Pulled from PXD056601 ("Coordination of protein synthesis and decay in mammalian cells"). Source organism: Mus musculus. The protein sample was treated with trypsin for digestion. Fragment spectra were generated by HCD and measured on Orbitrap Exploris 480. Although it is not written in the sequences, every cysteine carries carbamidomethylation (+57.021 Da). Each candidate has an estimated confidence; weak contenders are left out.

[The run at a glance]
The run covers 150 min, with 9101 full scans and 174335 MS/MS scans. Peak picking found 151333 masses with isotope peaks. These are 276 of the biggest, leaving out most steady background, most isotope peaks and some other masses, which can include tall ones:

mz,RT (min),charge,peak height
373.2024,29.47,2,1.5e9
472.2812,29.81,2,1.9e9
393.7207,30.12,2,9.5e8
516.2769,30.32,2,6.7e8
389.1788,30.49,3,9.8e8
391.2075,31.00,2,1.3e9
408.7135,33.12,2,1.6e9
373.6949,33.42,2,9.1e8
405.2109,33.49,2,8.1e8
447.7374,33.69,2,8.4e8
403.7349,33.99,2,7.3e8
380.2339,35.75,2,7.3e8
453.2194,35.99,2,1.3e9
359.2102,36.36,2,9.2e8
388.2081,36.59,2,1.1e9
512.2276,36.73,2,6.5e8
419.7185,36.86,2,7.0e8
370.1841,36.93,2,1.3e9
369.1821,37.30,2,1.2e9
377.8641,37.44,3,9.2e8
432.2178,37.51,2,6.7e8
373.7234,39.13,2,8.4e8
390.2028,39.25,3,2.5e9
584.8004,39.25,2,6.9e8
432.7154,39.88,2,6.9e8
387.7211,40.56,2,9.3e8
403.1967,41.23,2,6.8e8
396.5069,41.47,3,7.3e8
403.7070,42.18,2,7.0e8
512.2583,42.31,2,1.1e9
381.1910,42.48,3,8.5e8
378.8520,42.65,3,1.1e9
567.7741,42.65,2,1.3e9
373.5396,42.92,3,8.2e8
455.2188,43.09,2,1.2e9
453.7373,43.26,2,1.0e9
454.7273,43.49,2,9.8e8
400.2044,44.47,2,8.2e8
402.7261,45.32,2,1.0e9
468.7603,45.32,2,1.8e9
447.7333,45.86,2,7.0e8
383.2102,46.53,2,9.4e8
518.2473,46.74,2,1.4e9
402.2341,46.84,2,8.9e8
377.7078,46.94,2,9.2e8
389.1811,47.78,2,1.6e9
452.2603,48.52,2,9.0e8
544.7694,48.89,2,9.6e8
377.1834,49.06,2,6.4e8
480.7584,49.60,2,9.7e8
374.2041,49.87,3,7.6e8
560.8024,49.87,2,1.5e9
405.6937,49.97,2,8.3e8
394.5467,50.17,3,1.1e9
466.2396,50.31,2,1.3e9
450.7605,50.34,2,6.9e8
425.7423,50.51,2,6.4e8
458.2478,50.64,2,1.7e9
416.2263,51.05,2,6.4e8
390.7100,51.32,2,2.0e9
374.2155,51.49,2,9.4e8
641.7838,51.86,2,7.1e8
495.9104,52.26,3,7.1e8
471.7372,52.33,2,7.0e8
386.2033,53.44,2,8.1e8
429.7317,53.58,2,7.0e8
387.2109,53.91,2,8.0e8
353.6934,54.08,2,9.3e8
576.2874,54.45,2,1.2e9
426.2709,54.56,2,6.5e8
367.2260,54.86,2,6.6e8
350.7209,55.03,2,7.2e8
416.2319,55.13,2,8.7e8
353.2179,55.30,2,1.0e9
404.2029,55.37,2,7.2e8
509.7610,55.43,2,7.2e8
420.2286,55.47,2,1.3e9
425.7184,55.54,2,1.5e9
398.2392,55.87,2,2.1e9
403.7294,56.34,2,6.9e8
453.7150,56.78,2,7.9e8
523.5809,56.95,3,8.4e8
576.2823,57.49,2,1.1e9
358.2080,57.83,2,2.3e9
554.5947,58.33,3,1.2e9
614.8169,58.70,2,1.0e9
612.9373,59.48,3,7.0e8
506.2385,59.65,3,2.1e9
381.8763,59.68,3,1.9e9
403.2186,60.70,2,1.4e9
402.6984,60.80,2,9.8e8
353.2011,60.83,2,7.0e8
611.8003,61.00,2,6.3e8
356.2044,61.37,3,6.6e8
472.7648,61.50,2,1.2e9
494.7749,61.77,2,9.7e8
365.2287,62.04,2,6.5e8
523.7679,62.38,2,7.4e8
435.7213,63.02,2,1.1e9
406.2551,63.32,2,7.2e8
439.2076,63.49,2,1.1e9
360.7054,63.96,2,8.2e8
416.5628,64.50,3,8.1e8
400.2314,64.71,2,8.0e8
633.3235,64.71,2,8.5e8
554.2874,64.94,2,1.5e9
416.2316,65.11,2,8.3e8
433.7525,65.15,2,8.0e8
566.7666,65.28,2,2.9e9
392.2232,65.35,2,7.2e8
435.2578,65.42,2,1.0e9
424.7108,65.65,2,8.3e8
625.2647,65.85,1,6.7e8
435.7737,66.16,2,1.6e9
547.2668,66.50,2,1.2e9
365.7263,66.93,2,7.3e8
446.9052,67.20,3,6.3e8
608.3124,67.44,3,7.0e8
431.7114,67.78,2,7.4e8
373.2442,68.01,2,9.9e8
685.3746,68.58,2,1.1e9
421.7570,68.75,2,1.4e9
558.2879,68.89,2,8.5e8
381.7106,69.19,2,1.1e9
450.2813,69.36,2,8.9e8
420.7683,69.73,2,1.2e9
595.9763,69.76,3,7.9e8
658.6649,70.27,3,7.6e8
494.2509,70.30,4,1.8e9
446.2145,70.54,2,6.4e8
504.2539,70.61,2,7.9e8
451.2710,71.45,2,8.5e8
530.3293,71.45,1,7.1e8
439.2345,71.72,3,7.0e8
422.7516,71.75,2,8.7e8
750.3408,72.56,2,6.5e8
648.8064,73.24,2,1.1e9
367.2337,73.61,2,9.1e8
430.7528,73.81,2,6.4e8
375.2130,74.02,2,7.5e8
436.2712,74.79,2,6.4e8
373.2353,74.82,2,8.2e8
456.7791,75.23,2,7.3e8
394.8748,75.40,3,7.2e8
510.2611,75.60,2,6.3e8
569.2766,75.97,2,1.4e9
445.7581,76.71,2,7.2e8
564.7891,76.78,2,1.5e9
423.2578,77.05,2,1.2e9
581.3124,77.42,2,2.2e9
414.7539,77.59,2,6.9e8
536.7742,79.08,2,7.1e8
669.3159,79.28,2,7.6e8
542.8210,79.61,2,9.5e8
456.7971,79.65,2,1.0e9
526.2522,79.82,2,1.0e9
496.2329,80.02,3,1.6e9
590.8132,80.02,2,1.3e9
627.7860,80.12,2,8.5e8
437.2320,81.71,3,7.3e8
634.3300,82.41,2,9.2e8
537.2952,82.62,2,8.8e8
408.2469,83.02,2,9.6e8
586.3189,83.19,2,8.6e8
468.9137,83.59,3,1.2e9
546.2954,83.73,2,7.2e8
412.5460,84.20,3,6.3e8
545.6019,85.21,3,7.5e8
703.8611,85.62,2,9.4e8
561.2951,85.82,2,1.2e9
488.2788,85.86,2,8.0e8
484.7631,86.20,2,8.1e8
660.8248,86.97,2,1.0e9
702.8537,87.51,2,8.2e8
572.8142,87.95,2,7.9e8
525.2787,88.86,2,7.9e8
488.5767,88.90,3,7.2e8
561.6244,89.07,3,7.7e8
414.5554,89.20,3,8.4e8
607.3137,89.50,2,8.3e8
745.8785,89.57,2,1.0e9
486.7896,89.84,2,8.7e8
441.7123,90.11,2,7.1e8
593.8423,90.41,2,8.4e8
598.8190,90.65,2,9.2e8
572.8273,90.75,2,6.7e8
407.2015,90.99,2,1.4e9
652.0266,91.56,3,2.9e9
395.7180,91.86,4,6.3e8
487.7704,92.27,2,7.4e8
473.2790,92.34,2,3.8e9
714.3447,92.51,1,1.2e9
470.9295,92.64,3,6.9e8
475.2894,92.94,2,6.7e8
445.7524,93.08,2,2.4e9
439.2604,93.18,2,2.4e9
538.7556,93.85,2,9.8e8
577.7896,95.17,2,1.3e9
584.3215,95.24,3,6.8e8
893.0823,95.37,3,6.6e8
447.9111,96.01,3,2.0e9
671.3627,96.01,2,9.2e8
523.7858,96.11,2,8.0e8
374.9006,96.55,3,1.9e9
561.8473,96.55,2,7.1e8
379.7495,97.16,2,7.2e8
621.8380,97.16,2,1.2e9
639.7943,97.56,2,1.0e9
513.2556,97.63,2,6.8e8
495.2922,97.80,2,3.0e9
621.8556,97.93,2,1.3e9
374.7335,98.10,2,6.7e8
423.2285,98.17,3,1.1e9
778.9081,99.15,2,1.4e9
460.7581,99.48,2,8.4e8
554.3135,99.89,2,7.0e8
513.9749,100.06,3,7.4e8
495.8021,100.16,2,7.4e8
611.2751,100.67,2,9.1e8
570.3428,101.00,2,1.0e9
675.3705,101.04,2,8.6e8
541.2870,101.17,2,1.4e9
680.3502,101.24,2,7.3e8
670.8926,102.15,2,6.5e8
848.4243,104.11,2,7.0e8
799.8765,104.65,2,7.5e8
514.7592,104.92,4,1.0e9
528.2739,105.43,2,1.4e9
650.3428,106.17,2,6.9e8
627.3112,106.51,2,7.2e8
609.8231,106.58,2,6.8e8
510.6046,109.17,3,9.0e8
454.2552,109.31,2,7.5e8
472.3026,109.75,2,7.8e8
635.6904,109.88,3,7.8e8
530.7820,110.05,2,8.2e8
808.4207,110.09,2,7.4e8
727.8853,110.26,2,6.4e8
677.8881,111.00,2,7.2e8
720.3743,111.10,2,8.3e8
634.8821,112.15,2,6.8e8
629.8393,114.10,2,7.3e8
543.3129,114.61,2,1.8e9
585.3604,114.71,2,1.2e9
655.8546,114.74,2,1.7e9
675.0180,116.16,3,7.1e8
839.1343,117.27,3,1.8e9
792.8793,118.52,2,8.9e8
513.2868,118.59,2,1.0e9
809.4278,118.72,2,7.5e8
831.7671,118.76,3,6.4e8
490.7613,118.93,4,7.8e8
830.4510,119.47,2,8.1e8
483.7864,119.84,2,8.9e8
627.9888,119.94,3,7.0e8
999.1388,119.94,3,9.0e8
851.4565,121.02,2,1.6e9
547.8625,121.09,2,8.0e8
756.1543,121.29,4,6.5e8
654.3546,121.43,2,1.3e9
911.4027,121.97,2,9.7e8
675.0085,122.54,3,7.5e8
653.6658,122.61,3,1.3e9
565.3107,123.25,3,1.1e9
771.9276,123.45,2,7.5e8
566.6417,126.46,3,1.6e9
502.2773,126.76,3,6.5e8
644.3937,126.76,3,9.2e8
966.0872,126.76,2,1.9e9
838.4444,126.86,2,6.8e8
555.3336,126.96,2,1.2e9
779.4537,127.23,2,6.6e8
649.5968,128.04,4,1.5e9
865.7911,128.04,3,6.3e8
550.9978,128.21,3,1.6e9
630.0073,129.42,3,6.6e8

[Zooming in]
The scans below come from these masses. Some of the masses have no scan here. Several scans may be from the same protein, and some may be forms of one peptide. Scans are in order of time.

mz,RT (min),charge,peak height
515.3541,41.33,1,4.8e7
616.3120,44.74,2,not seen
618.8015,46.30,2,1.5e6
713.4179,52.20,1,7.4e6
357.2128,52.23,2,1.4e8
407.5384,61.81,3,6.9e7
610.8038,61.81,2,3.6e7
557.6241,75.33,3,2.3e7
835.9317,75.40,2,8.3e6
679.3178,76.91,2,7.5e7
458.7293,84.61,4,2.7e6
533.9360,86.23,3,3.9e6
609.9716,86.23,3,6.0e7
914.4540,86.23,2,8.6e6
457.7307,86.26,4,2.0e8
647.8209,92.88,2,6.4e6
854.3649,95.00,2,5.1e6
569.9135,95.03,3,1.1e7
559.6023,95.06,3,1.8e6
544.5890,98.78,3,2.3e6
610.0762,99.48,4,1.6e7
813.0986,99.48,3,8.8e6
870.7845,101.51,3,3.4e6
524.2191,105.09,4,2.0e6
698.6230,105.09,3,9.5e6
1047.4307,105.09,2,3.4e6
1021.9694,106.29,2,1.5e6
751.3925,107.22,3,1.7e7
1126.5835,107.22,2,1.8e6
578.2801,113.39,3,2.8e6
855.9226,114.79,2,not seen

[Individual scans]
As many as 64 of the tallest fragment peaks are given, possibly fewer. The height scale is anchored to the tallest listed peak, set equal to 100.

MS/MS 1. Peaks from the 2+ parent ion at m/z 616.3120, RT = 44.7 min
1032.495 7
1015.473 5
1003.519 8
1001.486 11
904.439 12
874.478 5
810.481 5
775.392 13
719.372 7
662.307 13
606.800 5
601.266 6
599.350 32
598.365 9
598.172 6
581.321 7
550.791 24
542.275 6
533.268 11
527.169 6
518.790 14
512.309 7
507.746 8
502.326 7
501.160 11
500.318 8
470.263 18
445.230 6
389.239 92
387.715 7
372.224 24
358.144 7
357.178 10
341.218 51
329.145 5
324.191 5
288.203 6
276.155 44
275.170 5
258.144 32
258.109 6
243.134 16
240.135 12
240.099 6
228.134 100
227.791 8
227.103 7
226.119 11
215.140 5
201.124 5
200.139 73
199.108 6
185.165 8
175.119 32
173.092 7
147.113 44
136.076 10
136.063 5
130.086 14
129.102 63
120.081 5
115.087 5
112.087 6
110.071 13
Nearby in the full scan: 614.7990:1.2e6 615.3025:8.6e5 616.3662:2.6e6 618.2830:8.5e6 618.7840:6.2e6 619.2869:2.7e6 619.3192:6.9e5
Fragment ions:
147.11 → y1
275.17 → y2
372.22 → y3
500.32 → y4
874.48 → y7
1003.52 → y8
550.79 → y9 2+
358.14 → b3
129.10 → y1-H2O
130.09 → y1-NH3
258.14 → y2-NH3
810.48 → y7-CH4SO
518.79 → y9-CH4SO 2+
542.28 → y9-NH3 2+
Best hit: MPEM(ox)NIKPQK (99%)

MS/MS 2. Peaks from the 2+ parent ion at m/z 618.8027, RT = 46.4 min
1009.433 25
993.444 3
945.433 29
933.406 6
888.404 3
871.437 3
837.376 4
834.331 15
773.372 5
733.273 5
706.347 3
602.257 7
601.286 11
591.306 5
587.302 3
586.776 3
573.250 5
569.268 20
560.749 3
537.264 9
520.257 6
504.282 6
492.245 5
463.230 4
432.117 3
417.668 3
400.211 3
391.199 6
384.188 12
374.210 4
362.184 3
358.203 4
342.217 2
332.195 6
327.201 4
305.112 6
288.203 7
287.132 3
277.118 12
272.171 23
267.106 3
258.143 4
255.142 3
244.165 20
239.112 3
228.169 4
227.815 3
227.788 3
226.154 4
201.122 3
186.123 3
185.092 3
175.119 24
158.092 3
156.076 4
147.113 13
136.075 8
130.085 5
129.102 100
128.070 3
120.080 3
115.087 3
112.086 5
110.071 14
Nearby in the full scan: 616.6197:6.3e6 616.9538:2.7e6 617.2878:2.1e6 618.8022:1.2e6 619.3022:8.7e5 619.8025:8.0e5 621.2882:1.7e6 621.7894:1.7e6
Fragment ions:
147.11 → y1
244.17 → y2
391.20 → y3
492.25 → y4
591.31 → y5
706.35 → y6
837.38 → y7
1009.43 → y9
569.27 → y10 2+
228.17 → b2
400.21 → b4
993.44 → b9
129.10 → y1-H2O
130.09 → y1-NH3
226.15 → y2-H2O
327.20 → y3-CH4SO
888.40 → y8-CH4SO
945.43 → y9-CH4SO
537.26 → y10-CH4SO 2+
560.75 → y10-NH3 2+
Best hit: VKGDMDVTM(ox)PK (99%)

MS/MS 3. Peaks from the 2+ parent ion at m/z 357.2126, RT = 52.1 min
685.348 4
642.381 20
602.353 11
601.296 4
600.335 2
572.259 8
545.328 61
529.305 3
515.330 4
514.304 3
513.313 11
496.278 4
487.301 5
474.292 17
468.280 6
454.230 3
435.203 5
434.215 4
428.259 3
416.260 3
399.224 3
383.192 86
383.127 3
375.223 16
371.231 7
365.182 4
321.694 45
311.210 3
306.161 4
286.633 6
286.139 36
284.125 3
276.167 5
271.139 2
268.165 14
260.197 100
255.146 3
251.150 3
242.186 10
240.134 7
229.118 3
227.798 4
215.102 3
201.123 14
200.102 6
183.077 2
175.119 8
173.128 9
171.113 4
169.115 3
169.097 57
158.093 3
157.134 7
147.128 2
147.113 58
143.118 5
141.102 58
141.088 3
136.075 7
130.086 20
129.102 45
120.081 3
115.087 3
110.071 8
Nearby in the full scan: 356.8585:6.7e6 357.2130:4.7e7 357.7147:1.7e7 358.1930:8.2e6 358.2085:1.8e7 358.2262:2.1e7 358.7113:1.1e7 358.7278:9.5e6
Fragment ions:
147.11 → y1
260.20 → y2
375.22 → y3
474.29 → y4
545.33 → y5
642.38 → y6
321.69 → y6 2+
169.10 → b2
240.13 → b3
454.23 → b5
129.10 → y1-H2O
130.09 → y1-NH3
242.19 → y2-H2O
141.10 → a2
143.12 → internal-AV-CO
171.11 → internal-AV
201.12 → internal-DI-CO
215.10 → internal-VD
229.12 → internal-DI
268.17 → internal-PAV
286.14 → internal-AVD
383.19 → internal-PAVD
399.22 → internal-AVDI
496.28 → internal-PAVDI
Best hit: APAVDIK (99%)

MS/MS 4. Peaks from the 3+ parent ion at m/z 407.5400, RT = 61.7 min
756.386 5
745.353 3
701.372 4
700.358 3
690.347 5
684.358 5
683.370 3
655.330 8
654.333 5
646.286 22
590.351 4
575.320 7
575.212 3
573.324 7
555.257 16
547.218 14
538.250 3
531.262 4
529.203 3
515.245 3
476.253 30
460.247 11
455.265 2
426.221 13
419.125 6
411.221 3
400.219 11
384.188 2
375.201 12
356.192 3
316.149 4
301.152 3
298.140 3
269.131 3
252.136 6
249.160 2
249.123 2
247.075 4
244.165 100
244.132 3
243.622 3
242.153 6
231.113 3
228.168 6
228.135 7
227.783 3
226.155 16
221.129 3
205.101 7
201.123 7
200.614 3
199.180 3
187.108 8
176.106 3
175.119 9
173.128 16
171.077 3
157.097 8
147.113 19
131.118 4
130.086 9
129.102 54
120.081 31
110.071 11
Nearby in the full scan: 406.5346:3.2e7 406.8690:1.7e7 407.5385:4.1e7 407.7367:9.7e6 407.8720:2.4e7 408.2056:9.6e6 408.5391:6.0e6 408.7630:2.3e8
Relative to scan 2, this peptide measures about 15.99 Da lighter. Shared peaks include that scan's b2, b4, y1 and y2. Moved by the same mass: that scan's y3 to 375.20, y4 to 476.25, y5 to 575.32, y6 to 690.35.
Fragment ions:
147.11 → y1
244.17 → y2
375.20 → y3
476.25 → y4
575.32 → y5
690.35 → y6
228.17 → b2
400.22 → b4
200.61 → b4 2+
531.26 → b5
646.29 → b6
745.35 → b7
129.10 → y1-H2O
130.09 → y1-NH3
226.16 → y2-H2O
298.14 → internal-DVT-H2O
301.15 → internal-KGD
316.15 → internal-DVT
419.13 → internal-GDMD
Best hit: VKGDMDVTMPK (99%)

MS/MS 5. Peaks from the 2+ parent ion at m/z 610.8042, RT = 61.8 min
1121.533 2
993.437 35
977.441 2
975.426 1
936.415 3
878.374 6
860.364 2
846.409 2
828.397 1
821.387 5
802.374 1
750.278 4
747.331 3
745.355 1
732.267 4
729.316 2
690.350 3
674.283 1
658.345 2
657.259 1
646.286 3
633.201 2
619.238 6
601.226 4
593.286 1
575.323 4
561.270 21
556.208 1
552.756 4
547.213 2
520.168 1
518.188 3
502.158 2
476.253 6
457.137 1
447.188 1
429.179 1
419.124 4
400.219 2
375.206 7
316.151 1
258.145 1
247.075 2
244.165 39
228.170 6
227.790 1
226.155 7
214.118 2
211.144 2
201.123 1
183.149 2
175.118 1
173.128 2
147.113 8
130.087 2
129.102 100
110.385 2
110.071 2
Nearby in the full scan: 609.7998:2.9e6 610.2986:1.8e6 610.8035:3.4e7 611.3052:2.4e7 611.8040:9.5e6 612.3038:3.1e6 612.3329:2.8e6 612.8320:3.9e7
The same neutral mass as scan 4, at another charge and at about the same time. The peaks in common include scan 4's b6, b7, y1, y2, y3, y4, y5 and y6.
Fragment ions:
147.11 → y1
244.17 → y2
375.21 → y3
476.25 → y4
575.32 → y5
690.35 → y6
821.39 → y7
936.42 → y8
993.44 → y9
1121.53 → y10
561.27 → y10 2+
228.17 → b2
400.22 → b4
646.29 → b6
745.36 → b7
846.41 → b8
977.44 → b9
129.10 → y1-H2O
130.09 → y1-NH3
226.16 → y2-H2O
975.43 → y9-H2O
552.76 → y10-NH3 2+
211.14 → b2-NH3
828.40 → b8-H2O
173.13 → internal-VT-CO
201.12 → internal-VT
247.08 → internal-DM
316.15 → internal-DVT
419.12 → internal-GDMD
447.19 → internal-MDVT
Best hit: VKGDMDVTMPK (99%)

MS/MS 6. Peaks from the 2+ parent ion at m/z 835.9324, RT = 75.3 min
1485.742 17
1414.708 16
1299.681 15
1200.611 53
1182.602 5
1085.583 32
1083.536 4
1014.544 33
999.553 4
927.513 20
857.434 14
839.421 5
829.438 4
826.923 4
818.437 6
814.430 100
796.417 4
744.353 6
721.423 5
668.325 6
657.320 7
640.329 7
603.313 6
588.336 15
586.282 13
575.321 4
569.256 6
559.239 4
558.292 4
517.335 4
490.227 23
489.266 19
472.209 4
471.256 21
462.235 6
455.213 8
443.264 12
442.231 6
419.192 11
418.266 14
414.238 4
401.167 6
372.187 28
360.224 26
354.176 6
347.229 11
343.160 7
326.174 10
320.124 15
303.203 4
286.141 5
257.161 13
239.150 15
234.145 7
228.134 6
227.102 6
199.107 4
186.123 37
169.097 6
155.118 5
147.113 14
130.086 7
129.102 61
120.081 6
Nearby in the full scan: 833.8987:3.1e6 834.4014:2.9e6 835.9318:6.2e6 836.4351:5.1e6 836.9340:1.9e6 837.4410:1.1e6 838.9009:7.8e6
Fragment ions:
147.11 → y1
303.20 → y3
360.22 → y4
489.27 → y5
588.34 → y6
814.43 → y8
927.51 → y9
1014.54 → y10
1085.58 → y11
1200.61 → y12
1299.68 → y13
1414.71 → y14
1485.74 → y15
186.12 → b2
257.16 → b3
372.19 → b4
471.26 → b5
586.28 → b6
657.32 → b7
744.35 → b8
857.43 → b9
1083.54 → b11
1182.60 → b12
129.10 → y1-H2O
130.09 → y1-NH3
796.42 → y8-H2O
169.10 → b2-NH3
239.15 → b3-H2O
354.18 → b4-H2O
569.26 → b6-NH3
839.42 → b9-H2O
443.26 → a5
829.44 → a9
826.92 → p-H2O 2+
199.11 → internal-PE-CO
227.10 → internal-PE
286.14 → internal-ADV
343.16 → internal-VEGG
401.17 → internal-ADVD
455.21 → internal-PEVE
Best hit: GKADVDASLPEVEGGVK (99%)

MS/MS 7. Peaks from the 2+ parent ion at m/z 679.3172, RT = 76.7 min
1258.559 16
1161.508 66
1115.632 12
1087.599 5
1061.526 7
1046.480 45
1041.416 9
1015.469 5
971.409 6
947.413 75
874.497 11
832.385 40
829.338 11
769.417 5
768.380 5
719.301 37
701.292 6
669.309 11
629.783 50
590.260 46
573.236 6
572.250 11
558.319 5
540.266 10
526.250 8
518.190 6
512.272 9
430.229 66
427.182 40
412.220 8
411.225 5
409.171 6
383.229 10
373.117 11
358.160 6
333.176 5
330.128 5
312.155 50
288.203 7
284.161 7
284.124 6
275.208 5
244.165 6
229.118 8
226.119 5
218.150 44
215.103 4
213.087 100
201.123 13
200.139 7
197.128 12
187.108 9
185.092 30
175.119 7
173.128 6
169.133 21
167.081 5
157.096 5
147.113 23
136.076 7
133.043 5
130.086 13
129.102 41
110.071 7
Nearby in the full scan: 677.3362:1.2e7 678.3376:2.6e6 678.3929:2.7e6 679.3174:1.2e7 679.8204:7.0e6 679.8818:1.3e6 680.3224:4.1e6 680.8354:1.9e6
Fragment ions:
147.11 → y1
218.15 → y2
333.18 → y3
430.23 → y4
590.26 → y5
719.30 → y6
832.39 → y7
947.41 → y8
1046.48 → y9
1161.51 → y10
1258.56 → y11
629.78 → y11 2+
197.13 → b2
312.16 → b3
411.23 → b4
526.25 → b5
768.38 → b7
129.10 → y1-H2O
130.09 → y1-NH3
200.14 → y2-H2O
201.12 → y2-NH3
412.22 → y4-H2O
572.25 → y5-H2O
573.24 → y5-NH3
701.29 → y6-H2O
169.13 → a2
284.16 → a3
383.23 → a4
185.09 → internal-PD-CO
187.11 → internal-DV-CO
213.09 → internal-PD
215.10 → internal-DV
229.12 → internal-DL
284.12 → internal-PDA
330.13 → internal-DVD
358.16 → internal-DLE
373.12 → internal-CPD
427.18 → internal-PDVD
518.19 → internal-DLEC
540.27 → internal-PDVDL
669.31 → internal-PDVDLE
133.04 → immonium C(cam)
Best hit: VPDVDLECPDAK (99%)

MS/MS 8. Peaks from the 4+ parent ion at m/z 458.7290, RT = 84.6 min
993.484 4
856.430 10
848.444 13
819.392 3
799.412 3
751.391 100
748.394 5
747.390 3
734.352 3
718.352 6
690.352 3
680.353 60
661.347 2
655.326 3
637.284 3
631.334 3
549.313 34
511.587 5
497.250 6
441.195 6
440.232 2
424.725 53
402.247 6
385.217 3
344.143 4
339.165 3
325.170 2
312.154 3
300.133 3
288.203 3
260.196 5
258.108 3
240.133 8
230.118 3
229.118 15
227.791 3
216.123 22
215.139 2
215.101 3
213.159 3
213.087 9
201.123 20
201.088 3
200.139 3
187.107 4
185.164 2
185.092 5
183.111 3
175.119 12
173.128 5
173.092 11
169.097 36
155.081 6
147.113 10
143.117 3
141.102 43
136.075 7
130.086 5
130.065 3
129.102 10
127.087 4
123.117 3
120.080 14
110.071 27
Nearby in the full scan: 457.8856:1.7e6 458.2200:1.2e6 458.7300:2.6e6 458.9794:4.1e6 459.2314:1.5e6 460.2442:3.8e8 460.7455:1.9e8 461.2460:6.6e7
Fragment ions:
147.11 → y1
260.20 → y2
799.41 → y6
856.43 → y7
993.48 → y8
497.25 → y8 2+
718.35 → y12 2+
511.59 → y13 3+
229.12 → b2
129.10 → y1-H2O
130.09 → y1-NH3
201.12 → a2
110.07 → immonium H
230.12 → b2 iso1
Best hit: VEAPDVEVHGPDW(kyn)HLK (70%); or something unlisted (30%)

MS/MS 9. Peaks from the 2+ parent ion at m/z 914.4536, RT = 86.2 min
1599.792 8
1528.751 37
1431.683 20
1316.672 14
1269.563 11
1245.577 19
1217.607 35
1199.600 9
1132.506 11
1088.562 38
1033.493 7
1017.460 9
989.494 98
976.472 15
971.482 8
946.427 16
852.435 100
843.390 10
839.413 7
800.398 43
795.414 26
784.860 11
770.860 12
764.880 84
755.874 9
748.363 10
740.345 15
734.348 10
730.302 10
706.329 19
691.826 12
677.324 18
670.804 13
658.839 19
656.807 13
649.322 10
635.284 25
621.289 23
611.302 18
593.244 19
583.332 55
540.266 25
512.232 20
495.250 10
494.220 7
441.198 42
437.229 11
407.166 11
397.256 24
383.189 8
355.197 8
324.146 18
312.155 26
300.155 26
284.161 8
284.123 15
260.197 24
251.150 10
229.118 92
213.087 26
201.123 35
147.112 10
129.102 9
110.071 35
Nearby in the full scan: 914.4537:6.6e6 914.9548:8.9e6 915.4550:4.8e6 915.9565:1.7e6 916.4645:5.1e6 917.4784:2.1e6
Fragment ions:
147.11 → y1
260.20 → y2
397.26 → y3
583.33 → y4
795.41 → y6
852.44 → y7
989.49 → y8
495.25 → y8 2+
1088.56 → y9
1217.61 → y10
1316.67 → y11
658.84 → y11 2+
1528.75 → y13
764.88 → y13 2+
1599.79 → y14
800.40 → y14 2+
229.12 → b2
300.16 → b3
512.23 → b5
611.30 → b6
740.35 → b7
839.41 → b8
976.47 → b9
1033.49 → b10
1245.58 → b12
784.86 → b14 2+
129.10 → y1-H2O
971.48 → y8-H2O
1199.60 → y10-H2O
755.87 → y13-H2O 2+
494.22 → b5-H2O
201.12 → a2
213.09 → internal-PD
251.15 → internal-HL
284.12 → internal-APD
312.16 → internal-PDV
324.15 → internal-WH
383.19 → internal-APDV
407.17 → internal-HGPD
437.23 → internal-WHL
441.20 → internal-PDVE
540.27 → internal-PDVEV
677.32 → internal-PDVEVH
110.07 → immonium H
Best hit: VEAPDVEVHGPDWHLK (99%)

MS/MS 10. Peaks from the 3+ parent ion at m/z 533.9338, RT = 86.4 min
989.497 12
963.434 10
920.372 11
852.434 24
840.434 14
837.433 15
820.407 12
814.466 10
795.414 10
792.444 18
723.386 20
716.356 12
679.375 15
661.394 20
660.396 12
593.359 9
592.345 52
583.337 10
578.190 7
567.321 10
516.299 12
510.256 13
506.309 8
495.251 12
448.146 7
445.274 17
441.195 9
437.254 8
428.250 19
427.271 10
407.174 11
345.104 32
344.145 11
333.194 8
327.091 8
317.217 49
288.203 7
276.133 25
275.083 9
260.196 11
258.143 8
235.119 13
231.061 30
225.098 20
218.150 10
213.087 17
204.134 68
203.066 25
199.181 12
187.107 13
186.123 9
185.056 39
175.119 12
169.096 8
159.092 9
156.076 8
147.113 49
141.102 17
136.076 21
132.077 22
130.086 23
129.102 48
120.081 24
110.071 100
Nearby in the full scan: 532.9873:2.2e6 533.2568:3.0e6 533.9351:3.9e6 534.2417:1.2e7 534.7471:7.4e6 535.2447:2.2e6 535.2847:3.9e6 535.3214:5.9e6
Relative to scan 9, the neutral mass is about 228.11 Da lighter. The two peak together, so the shorter may have broken off the longer in the ion source. The peaks in common include scan 9's y1, y2, y4, y6, y7, y8 and y8 2+.
Fragment ions:
147.11 → y1
260.20 → y2
583.34 → y4
795.41 → y6
852.43 → y7
989.50 → y8
495.25 → y8 2+
716.36 → y12 2+
510.26 → y13 3+
169.10 → b2
129.10 → y1-H2O
130.09 → y1-NH3
141.10 → a2
344.15 → internal-DVE
441.20 → internal-PDVE
110.07 → immonium H
159.09 → immonium W
Best hit: APDVEVHGPDWHLK (99%)

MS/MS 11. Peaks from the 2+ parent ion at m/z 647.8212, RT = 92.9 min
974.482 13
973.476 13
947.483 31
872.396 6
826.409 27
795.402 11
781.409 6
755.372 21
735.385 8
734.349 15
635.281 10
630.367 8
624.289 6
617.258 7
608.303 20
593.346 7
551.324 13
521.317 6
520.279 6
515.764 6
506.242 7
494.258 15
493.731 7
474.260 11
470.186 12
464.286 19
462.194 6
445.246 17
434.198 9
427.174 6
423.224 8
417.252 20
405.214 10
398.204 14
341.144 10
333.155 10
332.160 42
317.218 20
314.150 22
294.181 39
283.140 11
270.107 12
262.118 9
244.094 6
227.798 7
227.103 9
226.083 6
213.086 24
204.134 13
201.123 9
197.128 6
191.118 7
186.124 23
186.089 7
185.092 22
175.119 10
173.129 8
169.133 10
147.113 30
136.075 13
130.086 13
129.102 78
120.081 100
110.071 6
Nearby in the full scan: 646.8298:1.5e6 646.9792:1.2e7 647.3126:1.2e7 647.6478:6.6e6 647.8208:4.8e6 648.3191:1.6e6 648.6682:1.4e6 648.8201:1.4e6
Fragment ions:
147.11 → y1
294.18 → y2
947.48 → y8
201.12 → b2
129.10 → y1-H2O
130.09 → y1-NH3
173.13 → a2
120.08 → immonium F
Best hit: ISM(ox)PDVDLNFK (99%)
Apparently also in the isolation window: VPDGKPENEFAFNAEFK [z=3] - b2 197.13, y3 423.22, y4 494.26, y5 608.30, y6 755.37, y7 826.41, y8 973.48

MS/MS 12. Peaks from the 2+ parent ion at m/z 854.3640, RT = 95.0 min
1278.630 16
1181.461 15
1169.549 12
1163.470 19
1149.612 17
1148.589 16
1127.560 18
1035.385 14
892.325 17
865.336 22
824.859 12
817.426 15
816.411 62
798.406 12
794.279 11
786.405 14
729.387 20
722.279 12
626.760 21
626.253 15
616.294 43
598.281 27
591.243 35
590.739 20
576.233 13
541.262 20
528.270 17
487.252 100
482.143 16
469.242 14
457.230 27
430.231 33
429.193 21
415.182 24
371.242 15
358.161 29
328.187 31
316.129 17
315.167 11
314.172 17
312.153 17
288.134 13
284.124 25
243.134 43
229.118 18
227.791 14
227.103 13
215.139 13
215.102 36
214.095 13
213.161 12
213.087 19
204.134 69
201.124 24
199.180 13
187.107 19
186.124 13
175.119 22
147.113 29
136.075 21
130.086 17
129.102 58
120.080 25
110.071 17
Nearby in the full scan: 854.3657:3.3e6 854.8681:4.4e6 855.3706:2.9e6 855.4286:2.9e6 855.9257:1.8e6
Fragment ions:
147.11 → y1
204.13 → y2
430.23 → y4
487.25 → y5
616.29 → y6
729.39 → y7
816.41 → y8
590.74 → y11 2+
626.25 → y12 2+
215.10 → b2
328.19 → b3
457.23 → b4
528.27 → b5
892.33 → b8
129.10 → y1-H2O
130.09 → y1-NH3
186.12 → y2-H2O
315.17 → y3-H2O
469.24 → y5-H2O
598.28 → y6-H2O
798.41 → y8-H2O
187.11 → a2
201.12 → internal-SI
215.14 → internal-IE-CO
227.10 → internal-PE
229.12 → internal-DI
243.13 → internal-IE
284.12 → internal-EGP
314.17 → internal-IEA
358.16 → internal-DIE
626.76 → y12 2+ iso1
Best hit: VDIEAPDVSIEGPEGK, carrying an iron(III) ion in place of three protons (+52.911 Da) at an undetermined site (90%)

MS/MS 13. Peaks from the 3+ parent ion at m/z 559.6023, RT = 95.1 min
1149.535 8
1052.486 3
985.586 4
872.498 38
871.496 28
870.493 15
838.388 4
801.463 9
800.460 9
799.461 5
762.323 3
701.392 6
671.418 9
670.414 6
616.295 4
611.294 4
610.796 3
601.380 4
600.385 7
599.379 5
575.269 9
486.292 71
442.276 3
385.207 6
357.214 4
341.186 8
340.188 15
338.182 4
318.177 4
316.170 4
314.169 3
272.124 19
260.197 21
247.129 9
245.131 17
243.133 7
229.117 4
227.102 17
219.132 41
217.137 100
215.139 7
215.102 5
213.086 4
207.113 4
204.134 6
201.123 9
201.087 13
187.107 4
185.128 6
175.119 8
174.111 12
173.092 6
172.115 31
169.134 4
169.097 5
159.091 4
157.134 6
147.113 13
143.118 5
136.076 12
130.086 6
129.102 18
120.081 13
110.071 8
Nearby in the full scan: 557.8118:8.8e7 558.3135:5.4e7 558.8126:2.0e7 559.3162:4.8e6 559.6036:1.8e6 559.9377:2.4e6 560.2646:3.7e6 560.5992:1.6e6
Fragment ions:
147.11 → y1
204.13 → y2
616.30 → y6
1052.49 → y10
1149.54 → y11
575.27 → y11 2+
610.80 → y12 2+
215.10 → b2
762.32 → b7
129.10 → y1-H2O
130.09 → y1-NH3
187.11 → a2
611.29 → y12 2+ iso1
Best hit: VDIEAPDVSIEGPEGK and a sodium ion in place of a proton (+21.982 Da), position not fixed by the fragments (40%); or something unlisted (60%)

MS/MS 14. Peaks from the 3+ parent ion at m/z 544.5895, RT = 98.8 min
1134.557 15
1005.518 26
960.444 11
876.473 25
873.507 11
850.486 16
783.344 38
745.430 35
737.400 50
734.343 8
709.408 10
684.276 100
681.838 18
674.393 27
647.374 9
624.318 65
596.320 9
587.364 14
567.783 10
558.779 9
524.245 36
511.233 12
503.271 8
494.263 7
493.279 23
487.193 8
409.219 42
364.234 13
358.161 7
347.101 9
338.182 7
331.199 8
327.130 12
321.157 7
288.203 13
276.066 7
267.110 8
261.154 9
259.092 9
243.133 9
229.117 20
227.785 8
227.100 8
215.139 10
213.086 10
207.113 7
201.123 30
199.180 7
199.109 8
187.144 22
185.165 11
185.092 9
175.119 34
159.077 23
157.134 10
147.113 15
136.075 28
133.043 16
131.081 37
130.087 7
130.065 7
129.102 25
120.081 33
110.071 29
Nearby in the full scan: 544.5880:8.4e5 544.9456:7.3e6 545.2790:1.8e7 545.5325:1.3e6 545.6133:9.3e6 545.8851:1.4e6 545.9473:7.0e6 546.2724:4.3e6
Fragment ions:
175.12 → y1
288.20 → y2
734.34 → y6
960.44 → y8
159.08 → a2
Best hit: GEIDASVPEMEADLR (90%)
Apparently also in the isolation window: LLHEMILVCDAYR [z=3] - y2 338.18, b3 364.23, y3 409.22, b4 493.28, y4 524.25, b5 624.32, y5 684.28, b6 737.40, y6 783.34, b7 850.49

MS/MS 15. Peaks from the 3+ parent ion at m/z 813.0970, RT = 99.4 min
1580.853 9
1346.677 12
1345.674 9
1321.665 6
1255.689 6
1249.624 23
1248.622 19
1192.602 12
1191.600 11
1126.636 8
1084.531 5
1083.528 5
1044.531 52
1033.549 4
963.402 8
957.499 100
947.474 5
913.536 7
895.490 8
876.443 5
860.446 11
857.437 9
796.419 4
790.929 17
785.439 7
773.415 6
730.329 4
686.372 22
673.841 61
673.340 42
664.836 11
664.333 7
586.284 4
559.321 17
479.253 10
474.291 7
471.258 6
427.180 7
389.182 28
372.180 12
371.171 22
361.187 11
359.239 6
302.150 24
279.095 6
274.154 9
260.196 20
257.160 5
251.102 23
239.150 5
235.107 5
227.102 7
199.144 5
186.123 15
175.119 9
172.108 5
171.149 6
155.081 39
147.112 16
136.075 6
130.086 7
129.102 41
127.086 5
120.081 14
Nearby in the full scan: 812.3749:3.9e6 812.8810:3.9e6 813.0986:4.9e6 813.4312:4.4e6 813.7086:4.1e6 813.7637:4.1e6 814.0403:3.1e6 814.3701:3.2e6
Against scan 6, this peptide measures about 766.42 Da heavier. Shared peaks include that scan's b2, b3, b5, b6, b9, b11 and y1. Shifted by that mass: that scan's y4 to 1126.64 (y11 here), y5 to 1255.69 (y12 here), y8 to 1580.85 (y15 here).
Fragment ions:
147.11 → y1
260.20 → y2
474.29 → y4
686.37 → y6
785.44 → y7
913.54 → y8
1126.64 → y11
1255.69 → y12
1580.85 → y15
790.93 → y15 2+
1033.55 → y20 2+
186.12 → b2
257.16 → b3
471.26 → b5
586.28 → b6
857.44 → b9
1083.53 → b11
129.10 → y1-H2O
130.09 → y1-NH3
239.15 → b3-H2O
120.08 → b3-H2O 2+
427.18 → internal-PDVD
1084.53 → b11 iso1
Best hit: GKADVDASLPEVEGGVKVPDVDIK (99%)

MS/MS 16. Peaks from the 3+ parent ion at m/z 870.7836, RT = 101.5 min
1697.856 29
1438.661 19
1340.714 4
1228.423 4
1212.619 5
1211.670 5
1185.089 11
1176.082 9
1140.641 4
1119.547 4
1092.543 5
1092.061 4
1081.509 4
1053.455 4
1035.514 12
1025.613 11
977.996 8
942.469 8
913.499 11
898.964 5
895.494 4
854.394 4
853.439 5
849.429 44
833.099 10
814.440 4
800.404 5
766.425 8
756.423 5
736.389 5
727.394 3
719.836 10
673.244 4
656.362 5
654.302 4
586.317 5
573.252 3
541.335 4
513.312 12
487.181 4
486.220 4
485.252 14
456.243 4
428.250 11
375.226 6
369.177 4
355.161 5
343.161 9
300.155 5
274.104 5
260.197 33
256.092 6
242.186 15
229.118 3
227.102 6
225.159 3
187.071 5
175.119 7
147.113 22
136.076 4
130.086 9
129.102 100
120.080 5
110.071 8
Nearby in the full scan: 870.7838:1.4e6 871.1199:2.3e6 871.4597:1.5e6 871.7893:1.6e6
Fragment ions:
147.11 → y1
260.20 → y2
375.23 → y3
756.42 → y7
1025.61 → y9
513.31 → y9 2+
1140.64 → y10
1211.67 → y11
1340.71 → y12
736.39 → y13 2+
1697.86 → y15
849.43 → y15 2+
898.96 → y16 2+
942.47 → y17 2+
978.00 → y18 2+
1035.51 → y19 2+
1092.06 → y20 2+
1185.09 → y22 2+
242.19 → b2
428.25 → b4
541.34 → b5
656.36 → b6
727.39 → b7
814.44 → b8
913.50 → b9
1176.08 → b22 2+
129.10 → y1-H2O
130.09 → y1-NH3
225.16 → b2-NH3
895.49 → b9-H2O
187.07 → internal-GE
227.10 → internal-PE
229.12 → internal-ID
256.09 → internal-DAS-H2O
274.10 → internal-DAS
300.16 → internal-GEI
343.16 → internal-QVD
456.24 → internal-QVDI
Best hit: LKGEIDASVPEMEADLRGPQVDIK (99%)

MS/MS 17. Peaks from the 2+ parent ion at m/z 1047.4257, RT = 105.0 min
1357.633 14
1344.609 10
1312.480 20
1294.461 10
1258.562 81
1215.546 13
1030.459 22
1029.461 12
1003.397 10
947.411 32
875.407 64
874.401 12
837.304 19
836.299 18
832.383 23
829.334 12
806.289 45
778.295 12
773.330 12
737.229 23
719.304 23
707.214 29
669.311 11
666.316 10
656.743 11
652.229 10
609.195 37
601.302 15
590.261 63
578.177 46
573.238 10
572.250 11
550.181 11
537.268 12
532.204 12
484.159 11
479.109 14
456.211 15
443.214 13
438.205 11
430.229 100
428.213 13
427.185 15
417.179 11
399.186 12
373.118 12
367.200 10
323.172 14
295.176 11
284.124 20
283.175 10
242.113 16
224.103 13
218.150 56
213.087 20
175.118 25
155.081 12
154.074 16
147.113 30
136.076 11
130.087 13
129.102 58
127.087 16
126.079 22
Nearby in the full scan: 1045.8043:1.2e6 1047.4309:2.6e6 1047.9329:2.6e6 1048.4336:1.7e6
Compared with scan 7, the neutral mass is about 736.22 Da heavier. Recurring here: that scan's y1, y2, y4, y5, y6, y7, y8 and y11.
Fragment ions:
147.11 → y1
218.15 → y2
430.23 → y4
590.26 → y5
719.30 → y6
832.38 → y7
947.41 → y8
1258.56 → y11
1357.63 → y12
155.08 → b2
242.11 → b3
737.23 → b7
836.30 → b8
129.10 → y1-H2O
130.09 → y1-NH3
572.25 → y5-H2O
573.24 → y5-NH3
1029.46 → y9-NH3
224.10 → b3-H2O
323.17 → b4-H2O
127.09 → a2
213.09 → internal-PD
284.12 → internal-PDA
373.12 → internal-CPD
427.19 → internal-PDVD
443.21 → internal-DVDL
669.31 → internal-PDVDLE
837.30 → b8 iso1
Best hit: GPSVDVEVPDVDLECPDAK plus an iron(III) ion in place of three protons (+52.911 Da), site not determined (90%)

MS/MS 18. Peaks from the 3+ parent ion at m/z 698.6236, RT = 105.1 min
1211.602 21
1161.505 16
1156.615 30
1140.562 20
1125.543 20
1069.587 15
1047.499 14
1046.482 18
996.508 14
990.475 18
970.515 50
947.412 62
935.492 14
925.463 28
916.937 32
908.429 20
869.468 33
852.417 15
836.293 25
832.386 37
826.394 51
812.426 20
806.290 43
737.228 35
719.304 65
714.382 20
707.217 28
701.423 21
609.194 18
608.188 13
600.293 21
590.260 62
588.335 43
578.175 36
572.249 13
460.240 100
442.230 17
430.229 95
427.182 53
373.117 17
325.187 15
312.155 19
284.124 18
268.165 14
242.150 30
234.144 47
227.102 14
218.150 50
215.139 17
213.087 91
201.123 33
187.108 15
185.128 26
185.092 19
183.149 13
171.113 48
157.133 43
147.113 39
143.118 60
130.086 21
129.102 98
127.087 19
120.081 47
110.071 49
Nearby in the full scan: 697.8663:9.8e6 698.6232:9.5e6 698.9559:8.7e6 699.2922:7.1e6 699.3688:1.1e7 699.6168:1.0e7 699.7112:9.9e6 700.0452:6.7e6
The same neutral mass as scan 17, at another charge and at about the same time. Shared peaks include scan 17's b8, y1, y2, y4, y5, y6, y7 and y8.
Fragment ions:
147.11 → y1
218.15 → y2
430.23 → y4
590.26 → y5
719.30 → y6
832.39 → y7
947.41 → y8
1046.48 → y9
1161.51 → y10
608.19 → b6
737.23 → b7
836.29 → b8
129.10 → y1-H2O
130.09 → y1-NH3
201.12 → y2-NH3
572.25 → y5-H2O
127.09 → a2
284.12 → internal-PDA
312.16 → internal-VPD
373.12 → internal-CPD
427.18 → internal-PDVD
Best hit: GPSVDVEVPDVDLECPDAK plus an iron(III) ion in place of three protons (+52.911 Da), site not determined (90%)

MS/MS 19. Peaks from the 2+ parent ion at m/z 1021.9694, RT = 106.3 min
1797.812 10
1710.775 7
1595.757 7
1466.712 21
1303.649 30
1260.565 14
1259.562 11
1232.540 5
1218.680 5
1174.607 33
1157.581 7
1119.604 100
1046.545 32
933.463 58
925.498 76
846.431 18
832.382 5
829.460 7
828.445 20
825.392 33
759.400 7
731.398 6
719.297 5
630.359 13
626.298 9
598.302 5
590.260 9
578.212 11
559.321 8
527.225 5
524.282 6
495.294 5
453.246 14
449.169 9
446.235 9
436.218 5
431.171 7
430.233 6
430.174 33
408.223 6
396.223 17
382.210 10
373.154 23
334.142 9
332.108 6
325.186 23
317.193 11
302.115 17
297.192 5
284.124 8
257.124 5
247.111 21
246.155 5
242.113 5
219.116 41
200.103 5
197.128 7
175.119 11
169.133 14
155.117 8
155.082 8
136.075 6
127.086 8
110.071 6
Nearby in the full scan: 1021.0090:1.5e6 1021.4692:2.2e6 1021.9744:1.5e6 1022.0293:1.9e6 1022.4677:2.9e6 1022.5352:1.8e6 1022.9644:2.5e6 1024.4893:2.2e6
Fragment ions:
430.23 → y4
590.26 → y5
719.30 → y6
832.38 → y7
1232.54 → y11
155.08 → b2
284.12 → b3
1710.78 → b16
127.09 → a2
Best hit: GPEVDVDVGDIDIECPEGK (90%)

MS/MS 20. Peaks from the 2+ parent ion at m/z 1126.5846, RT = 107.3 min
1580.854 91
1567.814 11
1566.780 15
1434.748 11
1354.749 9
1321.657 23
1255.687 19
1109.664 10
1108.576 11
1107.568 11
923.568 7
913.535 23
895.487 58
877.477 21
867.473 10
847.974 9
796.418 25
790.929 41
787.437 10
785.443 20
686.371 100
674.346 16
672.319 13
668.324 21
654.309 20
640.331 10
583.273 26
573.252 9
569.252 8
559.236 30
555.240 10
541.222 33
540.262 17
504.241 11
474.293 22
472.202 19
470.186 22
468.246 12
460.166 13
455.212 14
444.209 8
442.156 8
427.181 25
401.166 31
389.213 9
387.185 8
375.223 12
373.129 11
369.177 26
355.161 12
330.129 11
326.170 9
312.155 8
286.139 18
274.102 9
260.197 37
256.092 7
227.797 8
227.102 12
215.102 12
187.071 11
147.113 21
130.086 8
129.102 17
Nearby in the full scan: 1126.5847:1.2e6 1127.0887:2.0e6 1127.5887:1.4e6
Relative to scan 15, this peptide measures about 185.11 Da lighter. Shared peaks include that scan's y2, y4, y6, y7, y8, y12, y15 and y15 2+. Moved by the same mass: scan 15's b5 to 286.14 (b3 here), b6 to 401.17 (b4 here), b9 to 672.32 (b7 here).
Fragment ions:
147.11 → y1
260.20 → y2
375.22 → y3
474.29 → y4
686.37 → y6
785.44 → y7
913.54 → y8
1255.69 → y12
1354.75 → y13
1580.85 → y15
790.93 → y15 2+
187.07 → b2
286.14 → b3
401.17 → b4
472.20 → b5
559.24 → b6
672.32 → b7
129.10 → y1-H2O
130.09 → y1-NH3
541.22 → b6-H2O
654.31 → b7-H2O
444.21 → a5
215.10 → internal-DV
227.10 → internal-PE
256.09 → internal-DAS-H2O
274.10 → internal-DAS
312.16 → internal-VPD
326.17 → internal-PEV
330.13 → internal-DVD
387.19 → internal-DASL
427.18 → internal-PDVD
455.21 → internal-PEVE
540.26 → internal-PDVDI
569.25 → internal-PEVEGG
Best hit: ADVDASLPEVEGGVKVPDVDIK (99%)

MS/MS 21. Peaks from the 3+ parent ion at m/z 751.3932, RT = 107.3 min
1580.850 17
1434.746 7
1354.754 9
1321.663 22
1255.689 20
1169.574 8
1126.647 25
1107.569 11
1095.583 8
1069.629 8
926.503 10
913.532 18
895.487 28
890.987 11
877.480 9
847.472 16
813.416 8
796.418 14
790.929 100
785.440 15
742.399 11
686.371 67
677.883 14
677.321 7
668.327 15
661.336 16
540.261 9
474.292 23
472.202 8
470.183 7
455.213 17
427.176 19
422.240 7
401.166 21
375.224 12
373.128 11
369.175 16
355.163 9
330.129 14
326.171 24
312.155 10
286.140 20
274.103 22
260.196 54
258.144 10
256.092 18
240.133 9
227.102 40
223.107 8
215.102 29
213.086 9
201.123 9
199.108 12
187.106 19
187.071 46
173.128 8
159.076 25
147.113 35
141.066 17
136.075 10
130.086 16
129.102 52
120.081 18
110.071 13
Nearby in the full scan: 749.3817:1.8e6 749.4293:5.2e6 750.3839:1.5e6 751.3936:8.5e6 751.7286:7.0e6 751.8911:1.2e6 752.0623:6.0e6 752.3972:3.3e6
Same neutral mass as scan 20, in a different charge state and at about the same time. Shared peaks include scan 20's y4, y6, y7, y8, y12, y13, y15 and y15 2+.
Fragment ions:
147.11 → y1
260.20 → y2
375.22 → y3
474.29 → y4
686.37 → y6
785.44 → y7
913.53 → y8
1069.63 → y10
1126.65 → y11
1255.69 → y12
1354.75 → y13
677.88 → y13 2+
742.40 → y14 2+
1580.85 → y15
790.93 → y15 2+
847.47 → y16 2+
890.99 → y17 2+
926.50 → y18 2+
187.07 → b2
286.14 → b3
401.17 → b4
472.20 → b5
129.10 → y1-H2O
130.09 → y1-NH3
159.08 → a2
258.14 → a3
173.13 → internal-SL-CO
187.11 → internal-DV-CO
199.11 → internal-PE-CO
201.12 → internal-SL
213.09 → internal-PD
215.10 → internal-DV
227.10 → internal-PE
256.09 → internal-DAS-H2O
274.10 → internal-DAS
312.16 → internal-VPD
326.17 → internal-PEV
330.13 → internal-DVD
455.21 → internal-PEVE
Best hit: ADVDASLPEVEGGVKVPDVDIK (99%)

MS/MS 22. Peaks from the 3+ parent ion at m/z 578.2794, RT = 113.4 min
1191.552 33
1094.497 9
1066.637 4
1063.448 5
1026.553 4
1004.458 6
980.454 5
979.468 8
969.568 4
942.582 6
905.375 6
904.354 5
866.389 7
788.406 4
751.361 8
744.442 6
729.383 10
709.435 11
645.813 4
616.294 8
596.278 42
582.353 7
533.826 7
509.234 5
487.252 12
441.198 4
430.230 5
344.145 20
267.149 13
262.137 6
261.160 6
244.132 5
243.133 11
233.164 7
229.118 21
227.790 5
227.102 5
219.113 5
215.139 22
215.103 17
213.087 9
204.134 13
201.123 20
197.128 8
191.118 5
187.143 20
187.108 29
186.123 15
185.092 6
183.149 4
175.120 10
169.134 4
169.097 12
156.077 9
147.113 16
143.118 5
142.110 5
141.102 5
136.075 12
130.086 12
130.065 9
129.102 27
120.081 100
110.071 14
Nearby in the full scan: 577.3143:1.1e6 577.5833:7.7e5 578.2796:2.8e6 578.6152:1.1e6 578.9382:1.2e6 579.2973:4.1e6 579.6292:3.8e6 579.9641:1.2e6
Fragment ions:
147.11 → y1
204.13 → y2
430.23 → y4
487.25 → y5
244.13 → y5 2+
616.29 → y6
729.38 → y7
866.39 → y8
979.47 → y9
1094.50 → y10
1191.55 → y11
596.28 → y11 2+
645.81 → y12 2+
215.10 → b2
1004.46 → b9
129.10 → y1-H2O
130.09 → y1-NH3
186.12 → y2-H2O
751.36 → y14-NH3 2+
187.11 → a2
344.15 → internal-DID
Best hit: VDIDVPDLDIEGPEGK with a sodium ion in place of a proton (+21.982 Da); the site is not settled (90%)

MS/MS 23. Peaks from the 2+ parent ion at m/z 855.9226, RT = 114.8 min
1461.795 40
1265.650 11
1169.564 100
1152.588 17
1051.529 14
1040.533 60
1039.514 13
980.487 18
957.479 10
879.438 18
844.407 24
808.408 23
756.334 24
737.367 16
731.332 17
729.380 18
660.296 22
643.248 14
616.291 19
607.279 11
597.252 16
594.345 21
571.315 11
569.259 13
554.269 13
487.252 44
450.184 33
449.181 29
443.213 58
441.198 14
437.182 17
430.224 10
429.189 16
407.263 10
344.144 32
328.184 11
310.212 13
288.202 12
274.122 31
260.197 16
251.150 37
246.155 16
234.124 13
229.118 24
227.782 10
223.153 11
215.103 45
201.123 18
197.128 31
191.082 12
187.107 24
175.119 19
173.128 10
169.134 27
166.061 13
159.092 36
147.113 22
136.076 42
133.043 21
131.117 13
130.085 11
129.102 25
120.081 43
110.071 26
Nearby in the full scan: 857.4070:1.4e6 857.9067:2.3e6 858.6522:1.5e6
Compared with scan 22, the neutral mass is about 21.99 Da lighter. Shared peaks include scan 22's b2, y1, y4, y5, y6 and y7. Moved by the same mass: scan 22's y8 to 844.41, y9 to 957.48, y11 to 1169.56.
Fragment ions:
147.11 → y1
430.22 → y4
487.25 → y5
616.29 → y6
729.38 → y7
844.41 → y8
957.48 → y9
1169.56 → y11
215.10 → b2
328.18 → b3
443.21 → b4
129.10 → y1-H2O
130.09 → y1-NH3
187.11 → a2
344.14 → internal-DID
441.20 → internal-PDLD
Best hit: VDIDVPDLDIEGPEGK (99%)
Apparently also in the isolation window: FNDEHIPDSPYLVPVIAPSDDAR [z=3] - y1 175.12, y2 246.16, b5 643.25, y6 660.30, y7 731.33, b6 756.33, y10 1040.53

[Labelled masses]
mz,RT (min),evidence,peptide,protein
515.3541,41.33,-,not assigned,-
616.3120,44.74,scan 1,MPEM(ox)NIKPQK,Ahnak
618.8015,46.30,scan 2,VKGDMDVTM(ox)PK,Ahnak
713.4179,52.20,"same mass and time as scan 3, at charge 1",APAVDIK,Ahnak
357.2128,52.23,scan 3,APAVDIK,Ahnak
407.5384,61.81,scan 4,VKGDMDVTMPK,Ahnak
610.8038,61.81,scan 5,VKGDMDVTMPK,Ahnak
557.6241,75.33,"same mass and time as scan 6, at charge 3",GKADVDASLPEVEGGVK,Ahnak
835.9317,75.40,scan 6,GKADVDASLPEVEGGVK,Ahnak
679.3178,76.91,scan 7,VPDVDLECPDAK,Ahnak
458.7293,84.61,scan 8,VEAPDVEVHGPDW(kyn)HLK (uncertain),"Ahnak, if the peptide is right"
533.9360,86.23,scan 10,APDVEVHGPDWHLK,Ahnak
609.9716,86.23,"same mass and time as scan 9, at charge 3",VEAPDVEVHGPDWHLK,Ahnak
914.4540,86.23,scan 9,VEAPDVEVHGPDWHLK,Ahnak
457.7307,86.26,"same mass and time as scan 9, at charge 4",VEAPDVEVHGPDWHLK,Ahnak
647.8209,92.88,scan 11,ISM(ox)PDVDLNFK,Ahnak
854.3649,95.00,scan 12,VDIEAPDVSIEGPEGK with an iron(III) ion in place of three protons (+52.911 Da) (unlocalised),Ahnak
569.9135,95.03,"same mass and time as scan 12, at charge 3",VDIEAPDVSIEGPEGK with an iron(III) ion in place of three protons (+52.911 Da); the site is not settled,Ahnak
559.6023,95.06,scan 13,"VDIEAPDVSIEGPEGK, carrying a sodium ion in place of a proton (+21.982 Da) at an undetermined site (only a guess)","Ahnak, if the peptide is right"
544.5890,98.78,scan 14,GEIDASVPEMEADLR,Ahnak
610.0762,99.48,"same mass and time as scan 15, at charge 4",GKADVDASLPEVEGGVKVPDVDIK,Ahnak
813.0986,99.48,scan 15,GKADVDASLPEVEGGVKVPDVDIK,Ahnak
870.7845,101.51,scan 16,LKGEIDASVPEMEADLRGPQVDIK,Ahnak
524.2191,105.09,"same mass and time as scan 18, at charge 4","GPSVDVEVPDVDLECPDAK and an iron(III) ion in place of three protons (+52.911 Da), position not fixed by the fragments",Ahnak
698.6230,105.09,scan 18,"GPSVDVEVPDVDLECPDAK, carrying an iron(III) ion in place of three protons (+52.911 Da) at an undetermined site",Ahnak
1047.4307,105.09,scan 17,GPSVDVEVPDVDLECPDAK with an iron(III) ion in place of three protons (+52.911 Da) (unlocalised),Ahnak
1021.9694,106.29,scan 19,GPEVDVDVGDIDIECPEGK,Ahnak
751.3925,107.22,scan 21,ADVDASLPEVEGGVKVPDVDIK,Ahnak
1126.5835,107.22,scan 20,ADVDASLPEVEGGVKVPDVDIK,Ahnak
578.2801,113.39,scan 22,VDIDVPDLDIEGPEGK + a sodium ion in place of a proton (+21.982 Da) (site open),Ahnak
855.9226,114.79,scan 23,VDIDVPDLDIEGPEGK,Ahnak

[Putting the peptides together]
- Scans 1, 2, 3, 4, 5, 6, 7, 9, 10, 11, 12, 14, 15, 16, 17, 18, 19, 20, 21, 22 and 23: 16 peptides of AHNAK nucleoprotein (Ahnak, E9Q616). These scans cover residues 1413-1428, 1460-1483, 1491-1504, 1562-1571, 1603-1609, 1613-1628, 1729-1747, 1779-1789, 1860-1875, 1893-1903, 1907-1930, 1938-1949 and 1998-2016 of its 5656 residues. Scans 8 and 13 may belong here too.